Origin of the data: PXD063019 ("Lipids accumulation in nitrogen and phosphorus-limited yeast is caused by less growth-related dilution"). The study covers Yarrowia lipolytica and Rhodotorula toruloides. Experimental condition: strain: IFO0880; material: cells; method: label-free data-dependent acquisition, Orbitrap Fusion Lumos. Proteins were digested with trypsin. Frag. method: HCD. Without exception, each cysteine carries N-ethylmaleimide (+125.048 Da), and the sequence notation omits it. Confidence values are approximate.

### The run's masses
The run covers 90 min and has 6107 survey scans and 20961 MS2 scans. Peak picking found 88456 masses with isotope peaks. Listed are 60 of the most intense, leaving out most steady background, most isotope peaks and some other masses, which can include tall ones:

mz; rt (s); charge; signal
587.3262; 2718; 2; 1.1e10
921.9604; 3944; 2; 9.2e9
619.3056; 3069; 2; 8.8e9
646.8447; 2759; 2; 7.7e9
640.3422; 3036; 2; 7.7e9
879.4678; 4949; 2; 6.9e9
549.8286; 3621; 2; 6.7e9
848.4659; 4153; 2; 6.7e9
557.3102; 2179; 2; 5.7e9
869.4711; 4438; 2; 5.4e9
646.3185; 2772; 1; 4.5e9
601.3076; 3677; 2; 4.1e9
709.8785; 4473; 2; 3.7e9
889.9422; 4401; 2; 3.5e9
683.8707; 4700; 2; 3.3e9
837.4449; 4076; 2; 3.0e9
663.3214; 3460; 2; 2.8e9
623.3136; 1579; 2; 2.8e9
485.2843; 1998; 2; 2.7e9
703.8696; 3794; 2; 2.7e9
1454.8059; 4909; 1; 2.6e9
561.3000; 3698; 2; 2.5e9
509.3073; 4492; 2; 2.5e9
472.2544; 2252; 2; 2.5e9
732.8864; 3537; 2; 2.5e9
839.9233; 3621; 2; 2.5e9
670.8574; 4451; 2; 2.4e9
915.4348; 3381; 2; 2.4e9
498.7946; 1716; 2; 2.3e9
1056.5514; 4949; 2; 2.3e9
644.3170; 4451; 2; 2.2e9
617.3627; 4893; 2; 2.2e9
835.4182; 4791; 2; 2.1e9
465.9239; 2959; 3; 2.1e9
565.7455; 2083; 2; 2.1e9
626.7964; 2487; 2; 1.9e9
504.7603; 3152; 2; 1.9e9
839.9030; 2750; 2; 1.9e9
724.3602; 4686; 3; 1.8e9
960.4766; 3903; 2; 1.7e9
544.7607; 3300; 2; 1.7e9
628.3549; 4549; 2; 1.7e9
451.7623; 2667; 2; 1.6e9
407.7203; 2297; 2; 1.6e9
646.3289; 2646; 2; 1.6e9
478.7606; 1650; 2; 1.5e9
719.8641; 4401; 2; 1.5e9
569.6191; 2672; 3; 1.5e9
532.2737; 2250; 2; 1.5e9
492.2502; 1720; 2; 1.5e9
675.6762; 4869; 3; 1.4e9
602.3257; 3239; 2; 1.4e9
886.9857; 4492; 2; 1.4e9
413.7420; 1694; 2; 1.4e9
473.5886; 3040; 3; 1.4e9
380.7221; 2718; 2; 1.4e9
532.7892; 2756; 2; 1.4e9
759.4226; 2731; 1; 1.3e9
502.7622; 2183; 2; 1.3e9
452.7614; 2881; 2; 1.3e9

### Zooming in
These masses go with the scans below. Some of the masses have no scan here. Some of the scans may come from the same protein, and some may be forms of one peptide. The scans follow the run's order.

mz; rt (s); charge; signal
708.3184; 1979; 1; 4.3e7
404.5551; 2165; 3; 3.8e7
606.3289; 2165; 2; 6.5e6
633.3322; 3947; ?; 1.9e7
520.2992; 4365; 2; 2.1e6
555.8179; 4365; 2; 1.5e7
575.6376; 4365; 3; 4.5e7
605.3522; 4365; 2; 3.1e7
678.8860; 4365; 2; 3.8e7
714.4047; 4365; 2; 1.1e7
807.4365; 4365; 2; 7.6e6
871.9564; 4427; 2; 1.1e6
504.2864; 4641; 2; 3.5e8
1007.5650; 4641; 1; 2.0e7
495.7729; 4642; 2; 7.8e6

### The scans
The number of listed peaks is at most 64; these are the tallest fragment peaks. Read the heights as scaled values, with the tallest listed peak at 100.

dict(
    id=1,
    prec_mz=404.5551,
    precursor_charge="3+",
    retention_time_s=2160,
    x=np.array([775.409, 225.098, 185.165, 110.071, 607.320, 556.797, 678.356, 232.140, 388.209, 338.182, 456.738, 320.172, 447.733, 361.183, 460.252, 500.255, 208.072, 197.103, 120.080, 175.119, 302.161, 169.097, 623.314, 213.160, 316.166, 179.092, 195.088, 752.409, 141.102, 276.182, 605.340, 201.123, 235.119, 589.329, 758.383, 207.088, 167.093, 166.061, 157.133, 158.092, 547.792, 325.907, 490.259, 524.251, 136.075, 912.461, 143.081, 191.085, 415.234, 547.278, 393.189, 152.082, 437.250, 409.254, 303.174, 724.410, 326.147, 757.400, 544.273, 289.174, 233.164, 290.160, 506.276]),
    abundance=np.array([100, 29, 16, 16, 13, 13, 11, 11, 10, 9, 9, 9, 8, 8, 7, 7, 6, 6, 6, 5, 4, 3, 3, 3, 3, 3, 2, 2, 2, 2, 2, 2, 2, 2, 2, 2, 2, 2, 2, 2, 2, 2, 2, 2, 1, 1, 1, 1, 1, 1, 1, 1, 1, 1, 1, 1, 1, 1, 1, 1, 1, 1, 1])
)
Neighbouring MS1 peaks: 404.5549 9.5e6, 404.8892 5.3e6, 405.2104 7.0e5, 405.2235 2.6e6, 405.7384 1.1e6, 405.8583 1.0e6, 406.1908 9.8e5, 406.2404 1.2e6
Peptide call: VLSHPAFVEGR
Estimated probability: 0.99
From: Pyruvate carboxylase (FGENESH: predicted gene_9.320, A0A0K3CJJ9)
Fragment annotation:
110.071	imm. H
120.080	imm. F
141.102	internal PA-CO
158.092	y1-NH3
169.097	internal PA
175.119	y1
185.165	a2
197.103	internal SH-CO
201.123	internal LS
207.088	internal SH-H2O
213.160	b2
225.098	internal SH
232.140	y2
235.119	internal HP
303.174	b6++
316.166	internal PAF
320.172	internal LSH-H2O
338.182	internal LSH
361.183	y3
388.209	y7++
393.189	internal SHPA
409.254	a4
415.234	internal PAFV
437.250	b4
447.733	y8-H2O++
456.738	y8++
460.252	y4
500.255	y9++
544.273	internal PAFVE
547.792	y10-H2O++
556.797	y10++
605.340	b6
607.320	y5
678.356	y6
724.410	a7
752.409	b7
757.400	y7-H2O
758.383	y7-NH3
775.409	y7
912.461	y8

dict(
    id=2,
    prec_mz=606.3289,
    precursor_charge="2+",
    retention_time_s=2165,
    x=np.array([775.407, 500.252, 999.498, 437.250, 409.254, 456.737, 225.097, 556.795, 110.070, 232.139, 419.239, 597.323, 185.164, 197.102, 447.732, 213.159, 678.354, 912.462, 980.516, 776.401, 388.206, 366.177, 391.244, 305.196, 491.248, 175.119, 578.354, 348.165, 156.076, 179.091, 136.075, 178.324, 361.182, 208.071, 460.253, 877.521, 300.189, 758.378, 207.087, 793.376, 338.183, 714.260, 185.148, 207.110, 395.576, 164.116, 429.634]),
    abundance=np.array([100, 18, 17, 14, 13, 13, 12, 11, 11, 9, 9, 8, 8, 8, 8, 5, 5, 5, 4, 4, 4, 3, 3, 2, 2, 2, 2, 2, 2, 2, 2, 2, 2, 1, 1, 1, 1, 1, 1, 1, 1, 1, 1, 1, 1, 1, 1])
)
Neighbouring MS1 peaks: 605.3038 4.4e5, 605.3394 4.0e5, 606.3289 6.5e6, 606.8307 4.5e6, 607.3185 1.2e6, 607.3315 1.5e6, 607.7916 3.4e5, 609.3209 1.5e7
Same neutral mass as scan 1, at another charge and at about the same time. The peaks in common include that scan's y4, y6, y7, y7++, y8, y8++, y9++ and y10++.
Peptide call: VLSHPAFVEGR
Estimated probability: 0.99
From: Pyruvate carboxylase (FGENESH: predicted gene_9.320, A0A0K3CJJ9)
Fragment annotation:
110.070	imm. H
175.119	y1
185.164	a2
197.102	internal SH-CO
207.087	internal SH-H2O
213.159	b2
225.097	internal SH
232.139	y2
300.189	b3
338.183	internal LSH
361.182	y3
388.206	y7++
409.254	a4
419.239	b4-H2O
437.250	b4
447.732	y8-H2O++
456.737	y8++
460.253	y4
491.248	y9-H2O++
500.252	y9++
556.795	y10++
597.323	p-H2O++
678.354	y6
758.378	y7-NH3
775.407	y7
912.462	y8
980.516	b9
999.498	y9

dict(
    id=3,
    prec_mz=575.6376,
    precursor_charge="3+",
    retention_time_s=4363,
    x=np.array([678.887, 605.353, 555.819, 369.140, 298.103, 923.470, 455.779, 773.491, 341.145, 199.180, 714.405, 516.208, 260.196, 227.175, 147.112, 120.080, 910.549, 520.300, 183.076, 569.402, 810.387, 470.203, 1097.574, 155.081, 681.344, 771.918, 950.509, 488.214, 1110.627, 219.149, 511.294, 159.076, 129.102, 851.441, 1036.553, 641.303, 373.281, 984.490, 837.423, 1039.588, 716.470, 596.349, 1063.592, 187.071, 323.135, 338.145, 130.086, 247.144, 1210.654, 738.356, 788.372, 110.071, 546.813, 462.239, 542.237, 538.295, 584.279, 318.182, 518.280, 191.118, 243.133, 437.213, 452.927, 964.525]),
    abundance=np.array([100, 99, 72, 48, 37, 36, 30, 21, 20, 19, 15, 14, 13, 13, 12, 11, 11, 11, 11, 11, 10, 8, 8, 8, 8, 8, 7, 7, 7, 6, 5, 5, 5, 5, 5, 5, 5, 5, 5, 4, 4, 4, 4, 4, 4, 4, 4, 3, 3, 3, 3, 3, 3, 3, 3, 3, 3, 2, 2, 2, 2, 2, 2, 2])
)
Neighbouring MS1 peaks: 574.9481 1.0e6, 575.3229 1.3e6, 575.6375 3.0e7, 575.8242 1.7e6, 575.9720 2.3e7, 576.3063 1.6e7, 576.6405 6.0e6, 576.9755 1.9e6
Peptide call: [-18.0106]-EADAFVAEHGFPVIIK
Estimated probability: 0.75
From: Pyruvate carboxylase (FGENESH: predicted gene_9.320, A0A0K3CJJ9), if the peptide is right
Fragment annotation:
110.071	imm. H
120.080	imm. F
129.102	y1-H2O
130.086	y1-NH3
147.112	y1
155.081	a2
159.076	internal AD-CO
183.076	b2
187.071	internal AD
199.180	internal II-CO
219.149	internal FV-CO
227.175	internal II
247.144	internal FV
260.196	y2
298.103	b3
318.182	internal AFV
338.145	internal AEH
341.145	a4
369.140	b4
373.281	y3
437.213	internal VAEH
455.779	y8++
488.214	a5
511.294	y9-H2O++
516.208	b5
520.300	y9++
546.813	y10-H2O++
555.819	y10++
569.402	y5
596.349	y11-H2O++
605.353	y11++
678.887	y12++
714.405	y13++
716.470	y6
771.918	y14++
773.491	y7
910.549	y8
1039.588	y9
1110.627	y10

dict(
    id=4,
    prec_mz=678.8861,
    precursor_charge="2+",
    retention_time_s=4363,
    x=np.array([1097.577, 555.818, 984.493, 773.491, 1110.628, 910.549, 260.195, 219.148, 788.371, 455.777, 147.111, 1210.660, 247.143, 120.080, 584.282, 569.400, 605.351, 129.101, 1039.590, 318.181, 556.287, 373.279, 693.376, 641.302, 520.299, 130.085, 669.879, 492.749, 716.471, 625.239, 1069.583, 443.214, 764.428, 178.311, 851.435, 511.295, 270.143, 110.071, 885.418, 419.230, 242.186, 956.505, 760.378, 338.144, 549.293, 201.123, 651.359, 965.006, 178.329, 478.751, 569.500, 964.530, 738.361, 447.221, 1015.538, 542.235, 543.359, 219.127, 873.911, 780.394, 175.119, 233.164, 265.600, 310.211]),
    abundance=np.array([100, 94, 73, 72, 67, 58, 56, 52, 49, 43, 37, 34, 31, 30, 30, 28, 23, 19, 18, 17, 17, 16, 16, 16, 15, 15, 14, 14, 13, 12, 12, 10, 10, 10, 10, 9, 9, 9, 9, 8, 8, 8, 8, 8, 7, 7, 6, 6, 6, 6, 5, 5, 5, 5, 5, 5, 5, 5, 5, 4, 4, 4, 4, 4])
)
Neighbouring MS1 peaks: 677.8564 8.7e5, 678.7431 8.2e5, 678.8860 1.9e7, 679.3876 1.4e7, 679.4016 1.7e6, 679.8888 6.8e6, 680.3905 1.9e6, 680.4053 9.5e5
Peptide call: FVAEHGFPVIIK
Estimated probability: 0.99
From: Pyruvate carboxylase (FGENESH: predicted gene_9.320, A0A0K3CJJ9)
Fragment annotation:
110.071	imm. H
120.080	imm. F
129.101	y1-H2O
130.085	y1-NH3
147.111	y1
219.148	a2
242.186	y2-H2O
247.143	b2
260.195	y2
310.211	internal PVI
318.181	b3
338.144	internal AEH
373.279	y3
419.230	a4
443.214	b8++
447.221	b4
455.777	y8++
492.749	b9++
511.295	y9-H2O++
520.299	y9++
549.293	b10++
555.818	y10++
556.287	a5
569.400	y5
584.282	b5
605.351	y11++
641.302	b6
669.879	p-H2O++
716.471	y6
760.378	a7
773.491	y7
788.371	b7
885.418	b8
910.549	y8
984.493	b9
1039.590	y9
1069.583	a10
1097.577	b10
1110.628	y10
1210.660	b11

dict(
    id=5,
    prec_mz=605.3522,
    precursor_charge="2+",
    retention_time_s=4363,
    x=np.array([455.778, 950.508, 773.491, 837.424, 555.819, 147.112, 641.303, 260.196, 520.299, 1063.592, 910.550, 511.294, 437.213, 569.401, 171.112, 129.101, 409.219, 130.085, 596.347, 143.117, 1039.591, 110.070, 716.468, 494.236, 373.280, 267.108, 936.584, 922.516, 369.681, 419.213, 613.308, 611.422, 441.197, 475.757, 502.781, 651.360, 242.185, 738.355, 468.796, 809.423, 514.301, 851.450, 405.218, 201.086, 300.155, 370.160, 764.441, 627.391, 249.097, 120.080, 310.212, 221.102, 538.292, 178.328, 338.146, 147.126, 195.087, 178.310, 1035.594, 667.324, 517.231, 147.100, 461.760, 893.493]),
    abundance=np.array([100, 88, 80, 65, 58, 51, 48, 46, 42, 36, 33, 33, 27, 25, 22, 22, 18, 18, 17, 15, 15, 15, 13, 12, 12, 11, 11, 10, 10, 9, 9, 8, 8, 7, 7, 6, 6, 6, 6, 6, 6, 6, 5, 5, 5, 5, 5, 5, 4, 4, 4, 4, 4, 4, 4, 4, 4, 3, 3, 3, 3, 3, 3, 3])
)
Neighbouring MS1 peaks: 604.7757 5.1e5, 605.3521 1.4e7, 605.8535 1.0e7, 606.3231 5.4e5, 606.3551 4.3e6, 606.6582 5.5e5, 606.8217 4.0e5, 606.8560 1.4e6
Relative to scan 4, the neutral mass is about 147.07 Da lighter. The two peak together, so the shorter may have broken off the longer in the ion source. The peaks in common include that scan's y5, y6, y7, y8, y8++, y9, y9++ and y10++. Shifted by that mass: that scan's b3 to 171.112 (b2 here), b4 to 300.155 (b3 here), b5 to 437.213 (b4 here), b6 to 494.236 (b5 here), b7 to 641.303 (b6 here).
Peptide call: VAEHGFPVIIK
Estimated probability: 0.99
From: Pyruvate carboxylase (FGENESH: predicted gene_9.320, A0A0K3CJJ9)
Fragment annotation:
110.070	imm. H
120.080	imm. F
129.101	y1-H2O
130.085	y1-NH3
143.117	a2
147.112	y1
171.112	b2
195.087	internal HG
201.086	internal AE
242.185	y2-H2O
249.097	internal EH-H2O
260.196	y2
267.108	internal EH
300.155	b3
310.212	internal PVI
338.146	internal AEH
369.681	b7++
373.280	y3
409.219	a4
419.213	b8++
437.213	b4
455.778	y8++
475.757	b9++
494.236	b5
511.294	y9-H2O++
520.299	y9++
555.819	y10++
569.401	y5
596.347	p-H2O++
613.308	a6
641.303	b6
716.468	y6
738.355	b7
773.491	y7
837.424	b8
910.550	y8
922.516	a9
950.508	b9
1035.594	a10
1039.591	y9
1063.592	b10

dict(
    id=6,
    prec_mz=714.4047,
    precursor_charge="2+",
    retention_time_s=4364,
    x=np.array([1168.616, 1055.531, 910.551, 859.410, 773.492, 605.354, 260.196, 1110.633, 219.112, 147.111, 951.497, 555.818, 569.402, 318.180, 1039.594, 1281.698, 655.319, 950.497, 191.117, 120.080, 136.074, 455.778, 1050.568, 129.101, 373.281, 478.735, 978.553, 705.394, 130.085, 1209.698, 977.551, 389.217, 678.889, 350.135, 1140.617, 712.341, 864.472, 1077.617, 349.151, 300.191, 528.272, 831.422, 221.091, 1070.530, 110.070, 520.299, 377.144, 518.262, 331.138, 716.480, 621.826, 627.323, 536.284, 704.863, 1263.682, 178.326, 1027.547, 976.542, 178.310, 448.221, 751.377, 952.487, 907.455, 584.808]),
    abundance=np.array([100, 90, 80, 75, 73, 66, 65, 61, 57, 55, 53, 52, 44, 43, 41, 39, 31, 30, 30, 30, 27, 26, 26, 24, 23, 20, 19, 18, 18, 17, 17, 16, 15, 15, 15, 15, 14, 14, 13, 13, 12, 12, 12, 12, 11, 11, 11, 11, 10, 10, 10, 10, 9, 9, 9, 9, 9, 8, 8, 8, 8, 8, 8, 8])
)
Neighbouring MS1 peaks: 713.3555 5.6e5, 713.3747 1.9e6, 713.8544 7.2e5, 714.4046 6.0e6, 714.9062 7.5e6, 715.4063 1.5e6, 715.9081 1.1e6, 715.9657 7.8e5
Against scan 4, this peptide measures about 71.04 Da heavier. The two peak together, so the shorter may have broken off the longer in the ion source. Shared peaks include that scan's y7, y8, y8++, y9, y9++, y10, y10++ and y11++. Shifted by that mass: that scan's b2 to 318.180 (b3 here), b3 to 389.217 (b4 here), b4 to 518.262 (b5 here), b5 to 655.319 (b6 here), b6 to 712.341 (b7 here).
Peptide call: AFVAEHGFPVIIK
Estimated probability: 0.99
From: Pyruvate carboxylase (FGENESH: predicted gene_9.320, A0A0K3CJJ9)
Fragment annotation:
110.070	imm. H
120.080	imm. F
129.101	y1-H2O
130.085	y1-NH3
147.111	y1
191.117	a2
219.112	b2
260.196	y2
318.180	b3
373.281	y3
389.217	b4
455.778	y8++
478.735	b9++
518.262	b5
520.299	y9++
528.272	b10++
555.818	y10++
569.402	y5
584.808	b11++
605.354	y11++
627.323	a6
655.319	b6
678.889	y12++
705.394	p-H2O++
712.341	b7
773.492	y7
859.410	b8
910.551	y8
1039.594	y9
1055.531	b10
1110.633	y10
1140.617	a11
1168.616	b11
1209.698	y11
1263.682	b12-H2O
1281.698	b12

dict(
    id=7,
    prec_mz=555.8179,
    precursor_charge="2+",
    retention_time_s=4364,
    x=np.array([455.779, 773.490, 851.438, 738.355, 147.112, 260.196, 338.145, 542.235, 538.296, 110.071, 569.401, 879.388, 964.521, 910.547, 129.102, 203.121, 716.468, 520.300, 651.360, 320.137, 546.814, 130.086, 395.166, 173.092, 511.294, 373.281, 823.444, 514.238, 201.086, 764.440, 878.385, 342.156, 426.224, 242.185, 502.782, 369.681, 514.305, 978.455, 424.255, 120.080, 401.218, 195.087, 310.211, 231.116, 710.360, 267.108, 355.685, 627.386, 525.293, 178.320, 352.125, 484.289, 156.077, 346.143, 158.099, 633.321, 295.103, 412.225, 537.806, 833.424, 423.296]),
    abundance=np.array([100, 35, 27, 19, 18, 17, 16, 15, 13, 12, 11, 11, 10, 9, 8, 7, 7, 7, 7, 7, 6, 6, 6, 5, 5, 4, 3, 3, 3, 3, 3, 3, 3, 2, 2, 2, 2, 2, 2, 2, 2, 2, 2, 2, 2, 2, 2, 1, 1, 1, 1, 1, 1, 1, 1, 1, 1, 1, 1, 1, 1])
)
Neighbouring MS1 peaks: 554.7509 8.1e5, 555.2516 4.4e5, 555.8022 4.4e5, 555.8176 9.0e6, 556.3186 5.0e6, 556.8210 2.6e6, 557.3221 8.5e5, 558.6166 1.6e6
Compared with scan 5, the neutral mass is about 99.07 Da lighter. The two peak together, so the shorter may have broken off the longer in the ion source. Recurring here: that scan's y2, y3, y5, y6, y7, y8, y8++ and y9++. Shifted by that mass: scan 5's b3 to 201.086 (b2 here), b4 to 338.145 (b3 here), b5 to 395.166 (b4 here), b6 to 542.235 (b5 here), b8 to 738.355 (b7 here).
Peptide call: AEHGFPVIIK
Estimated probability: 0.99
From: Pyruvate carboxylase (FGENESH: predicted gene_9.320, A0A0K3CJJ9)
Fragment annotation:
110.071	imm. H
120.080	imm. F
129.102	y1-H2O
130.086	y1-NH3
147.112	y1
173.092	a2
195.087	internal HG
201.086	b2
242.185	y2-H2O
260.196	y2
267.108	internal EH
310.211	internal PVI
320.137	b3-H2O
338.145	b3
342.156	internal HGF
369.681	b7++
373.281	y3
395.166	b4
401.218	internal GFPV
423.296	internal PVII
426.224	b8++
455.779	y8++
511.294	y9-H2O++
514.238	a5
520.300	y9++
542.235	b5
546.814	p-H2O++
569.401	y5
710.360	a7
716.468	y6
738.355	b7
773.490	y7
823.444	a8
833.424	b8-H2O
851.438	b8
910.547	y8
964.521	b9

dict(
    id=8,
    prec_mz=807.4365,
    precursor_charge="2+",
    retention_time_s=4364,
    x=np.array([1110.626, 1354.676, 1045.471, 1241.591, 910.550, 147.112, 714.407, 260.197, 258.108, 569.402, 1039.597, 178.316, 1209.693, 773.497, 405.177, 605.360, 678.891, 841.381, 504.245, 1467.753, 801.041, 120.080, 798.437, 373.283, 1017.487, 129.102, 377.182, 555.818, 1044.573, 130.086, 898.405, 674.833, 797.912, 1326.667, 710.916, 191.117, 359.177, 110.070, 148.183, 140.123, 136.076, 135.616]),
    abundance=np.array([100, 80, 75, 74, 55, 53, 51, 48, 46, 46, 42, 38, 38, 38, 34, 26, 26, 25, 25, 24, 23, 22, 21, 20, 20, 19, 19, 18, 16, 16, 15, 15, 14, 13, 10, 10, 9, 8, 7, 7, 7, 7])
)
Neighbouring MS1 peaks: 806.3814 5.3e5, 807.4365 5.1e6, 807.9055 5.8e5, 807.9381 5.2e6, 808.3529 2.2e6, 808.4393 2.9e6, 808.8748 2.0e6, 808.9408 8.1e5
Relative to scan 6, the neutral mass is about 186.06 Da heavier. The two peak together, so the shorter may have broken off the longer in the ion source. Recurring here: scan 6's y7, y8, y9, y10, y10++, y11, y11++ and y12++. Shifted by that mass: scan 6's b2 to 405.177 (b4 here), b3 to 504.245 (b5 here), b6 to 841.381 (b8 here), b7 to 898.405 (b9 here), b8 to 1045.471 (b10 here).
Peptide call: ADAFVAEHGFPVIIK
Estimated probability: 0.99
From: Pyruvate carboxylase (FGENESH: predicted gene_9.320, A0A0K3CJJ9)
Fragment annotation:
110.070	imm. H
120.080	imm. F
129.102	y1-H2O
130.086	y1-NH3
147.112	y1
258.108	b3
260.197	y2
373.283	y3
377.182	a4
405.177	b4
504.245	b5
555.818	y10++
569.402	y5
605.360	y11++
678.891	y12++
714.407	y13++
773.497	y7
798.437	p-H2O++
841.381	b8
898.405	b9
910.550	y8
1039.597	y9
1045.471	b10
1110.626	y10
1209.693	y11
1241.591	b12
1354.676	b13
1467.753	b14

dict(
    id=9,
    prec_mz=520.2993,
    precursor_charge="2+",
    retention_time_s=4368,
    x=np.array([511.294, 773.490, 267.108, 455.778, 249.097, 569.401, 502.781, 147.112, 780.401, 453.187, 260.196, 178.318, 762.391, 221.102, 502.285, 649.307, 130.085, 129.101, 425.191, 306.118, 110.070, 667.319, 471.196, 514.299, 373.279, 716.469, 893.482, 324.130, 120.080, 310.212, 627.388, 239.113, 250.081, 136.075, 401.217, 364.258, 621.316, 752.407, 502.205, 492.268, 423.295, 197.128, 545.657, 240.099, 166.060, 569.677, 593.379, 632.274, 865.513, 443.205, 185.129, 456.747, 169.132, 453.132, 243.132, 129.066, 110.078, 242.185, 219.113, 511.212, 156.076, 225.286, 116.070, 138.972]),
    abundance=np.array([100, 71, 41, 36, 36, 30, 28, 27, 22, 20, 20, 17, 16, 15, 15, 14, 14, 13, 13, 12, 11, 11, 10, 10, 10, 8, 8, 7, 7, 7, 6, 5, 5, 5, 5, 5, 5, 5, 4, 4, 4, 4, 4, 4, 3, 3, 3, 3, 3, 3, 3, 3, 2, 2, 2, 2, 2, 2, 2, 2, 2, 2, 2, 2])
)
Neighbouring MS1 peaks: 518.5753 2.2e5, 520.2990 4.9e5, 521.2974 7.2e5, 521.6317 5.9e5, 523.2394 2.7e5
Against scan 7, the neutral mass is about 71.04 Da lighter. The two peak together, so the shorter may have broken off the longer in the ion source. The peaks in common include that scan's y1, y2, y3, y5, y6, y7 and y8++. Shifted by that mass: that scan's b3 to 267.108 (b2 here), b4 to 324.130 (b3 here), b5 to 471.196 (b4 here), b7 to 667.319 (b6 here), b8 to 780.401 (b7 here).
Peptide call: EHGFPVIIK
Estimated probability: 0.99
From: Pyruvate carboxylase (FGENESH: predicted gene_9.320, A0A0K3CJJ9)
Fragment annotation:
110.070	imm. H
120.080	imm. F
129.101	y1-H2O
130.085	y1-NH3
147.112	y1
169.132	internal PV-CO
197.128	internal PV
239.113	a2
242.185	y2-H2O
249.097	b2-H2O
260.196	y2
267.108	b2
306.118	b3-H2O
310.212	internal PVI
324.130	b3
373.279	y3
401.217	internal GFPV
423.295	internal PVII
443.205	a4
453.187	b4-H2O
455.778	y8++
471.196	b4
511.294	p-H2O++
569.401	y5
649.307	b6-H2O
667.319	b6
716.469	y6
752.407	a7
762.391	b7-H2O
773.490	y7
780.401	b7
893.482	b8

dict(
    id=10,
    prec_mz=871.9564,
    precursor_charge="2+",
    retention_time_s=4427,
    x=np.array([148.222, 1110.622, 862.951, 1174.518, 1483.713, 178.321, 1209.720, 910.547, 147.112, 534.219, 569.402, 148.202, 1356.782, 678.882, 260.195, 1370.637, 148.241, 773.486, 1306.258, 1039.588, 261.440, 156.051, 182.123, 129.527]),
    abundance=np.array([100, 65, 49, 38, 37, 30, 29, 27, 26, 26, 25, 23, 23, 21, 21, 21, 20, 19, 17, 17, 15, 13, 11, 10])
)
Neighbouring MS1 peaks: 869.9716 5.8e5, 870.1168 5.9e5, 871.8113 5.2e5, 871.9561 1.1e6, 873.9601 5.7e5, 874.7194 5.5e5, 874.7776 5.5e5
Against scan 8, the neutral mass is about 129.04 Da heavier. Shared peaks include scan 8's y2, y5, y7, y8, y9, y10, y11 and y12++. Moved by the same mass: scan 8's b4 to 534.219 (b5 here), b10 to 1174.518 (b11 here), b12 to 1370.637 (b13 here), b13 to 1483.713 (b14 here).
Peptide call: EADAFVAEHGFPVIIK
Estimated probability: 0.99
From: Pyruvate carboxylase (FGENESH: predicted gene_9.320, A0A0K3CJJ9)
Fragment annotation:
147.112	y1
260.195	y2
534.219	b5
569.402	y5
678.882	y12++
773.486	y7
862.951	p-H2O++
910.547	y8
1039.588	y9
1110.622	y10
1174.518	b11
1209.720	y11
1356.782	y12
1370.637	b13
1483.713	b14

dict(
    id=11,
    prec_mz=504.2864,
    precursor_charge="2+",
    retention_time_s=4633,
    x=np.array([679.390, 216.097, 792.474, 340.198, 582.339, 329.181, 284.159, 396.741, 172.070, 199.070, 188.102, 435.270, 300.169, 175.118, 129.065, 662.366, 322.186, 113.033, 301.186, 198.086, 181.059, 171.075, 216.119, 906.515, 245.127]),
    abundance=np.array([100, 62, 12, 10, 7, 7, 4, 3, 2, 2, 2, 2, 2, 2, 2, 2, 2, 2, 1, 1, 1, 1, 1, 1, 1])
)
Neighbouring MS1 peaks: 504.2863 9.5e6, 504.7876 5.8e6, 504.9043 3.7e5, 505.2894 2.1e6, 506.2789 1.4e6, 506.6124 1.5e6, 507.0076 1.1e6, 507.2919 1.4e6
Peptide call: TNIPFLFR
Estimated probability: 0.99
From: Pyruvate carboxylase (FGENESH: predicted gene_9.320, A0A0K3CJJ9)
Fragment annotation:
175.118	y1
188.102	a2
198.086	b2-H2O
199.070	b2-NH3
216.097	b2
245.127	internal PF
301.186	a3
322.186	y2
329.181	b3
340.198	y5++
396.741	y6++
435.270	y3
582.339	y4
662.366	y5-NH3
679.390	y5
792.474	y6
906.515	y7

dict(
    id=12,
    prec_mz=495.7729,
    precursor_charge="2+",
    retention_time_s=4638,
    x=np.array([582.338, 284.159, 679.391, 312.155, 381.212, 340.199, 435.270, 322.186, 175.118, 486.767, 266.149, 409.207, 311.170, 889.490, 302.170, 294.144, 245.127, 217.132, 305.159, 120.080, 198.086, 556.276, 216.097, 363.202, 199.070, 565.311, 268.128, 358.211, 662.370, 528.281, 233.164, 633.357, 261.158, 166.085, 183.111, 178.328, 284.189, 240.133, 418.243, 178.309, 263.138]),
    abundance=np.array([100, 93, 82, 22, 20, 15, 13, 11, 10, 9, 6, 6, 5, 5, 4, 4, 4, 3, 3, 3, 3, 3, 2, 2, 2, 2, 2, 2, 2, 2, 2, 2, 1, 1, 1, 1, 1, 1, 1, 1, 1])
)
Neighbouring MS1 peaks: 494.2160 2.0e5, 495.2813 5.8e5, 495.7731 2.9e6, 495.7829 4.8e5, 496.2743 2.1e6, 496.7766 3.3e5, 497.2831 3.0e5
Peptide call: unknown

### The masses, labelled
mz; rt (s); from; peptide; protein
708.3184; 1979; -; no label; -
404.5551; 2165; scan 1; VLSHPAFVEGR; Pyruvate carboxylase (A0A0K3CJJ9)
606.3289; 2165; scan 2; VLSHPAFVEGR; Pyruvate carboxylase (A0A0K3CJJ9)
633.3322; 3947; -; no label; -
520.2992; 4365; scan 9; EHGFPVIIK; Pyruvate carboxylase (A0A0K3CJJ9)
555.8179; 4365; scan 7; AEHGFPVIIK; Pyruvate carboxylase (A0A0K3CJJ9)
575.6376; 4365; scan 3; [-18.0106]-EADAFVAEHGFPVIIK (uncertain); Pyruvate carboxylase (A0A0K3CJJ9), if the peptide is right
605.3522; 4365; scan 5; VAEHGFPVIIK; Pyruvate carboxylase (A0A0K3CJJ9)
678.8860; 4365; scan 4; FVAEHGFPVIIK; Pyruvate carboxylase (A0A0K3CJJ9)
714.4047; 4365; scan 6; AFVAEHGFPVIIK; Pyruvate carboxylase (A0A0K3CJJ9)
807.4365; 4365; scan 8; ADAFVAEHGFPVIIK; Pyruvate carboxylase (A0A0K3CJJ9)
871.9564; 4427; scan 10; EADAFVAEHGFPVIIK; Pyruvate carboxylase (A0A0K3CJJ9)
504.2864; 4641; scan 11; TNIPFLFR; Pyruvate carboxylase (A0A0K3CJJ9)
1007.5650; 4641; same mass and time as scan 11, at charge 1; TNIPFLFR; Pyruvate carboxylase (A0A0K3CJJ9)
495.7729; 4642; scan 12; no label; -

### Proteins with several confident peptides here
- Scans 1, 2, 4, 5, 6, 7, 8, 9, 10 and 11: 9 peptides of Pyruvate carboxylase (FGENESH: predicted gene_9.320, A0A0K3CJJ9). These scans cover residues 180-195 and 457-475 of its 1190 residues. Scan 3 may belong here too.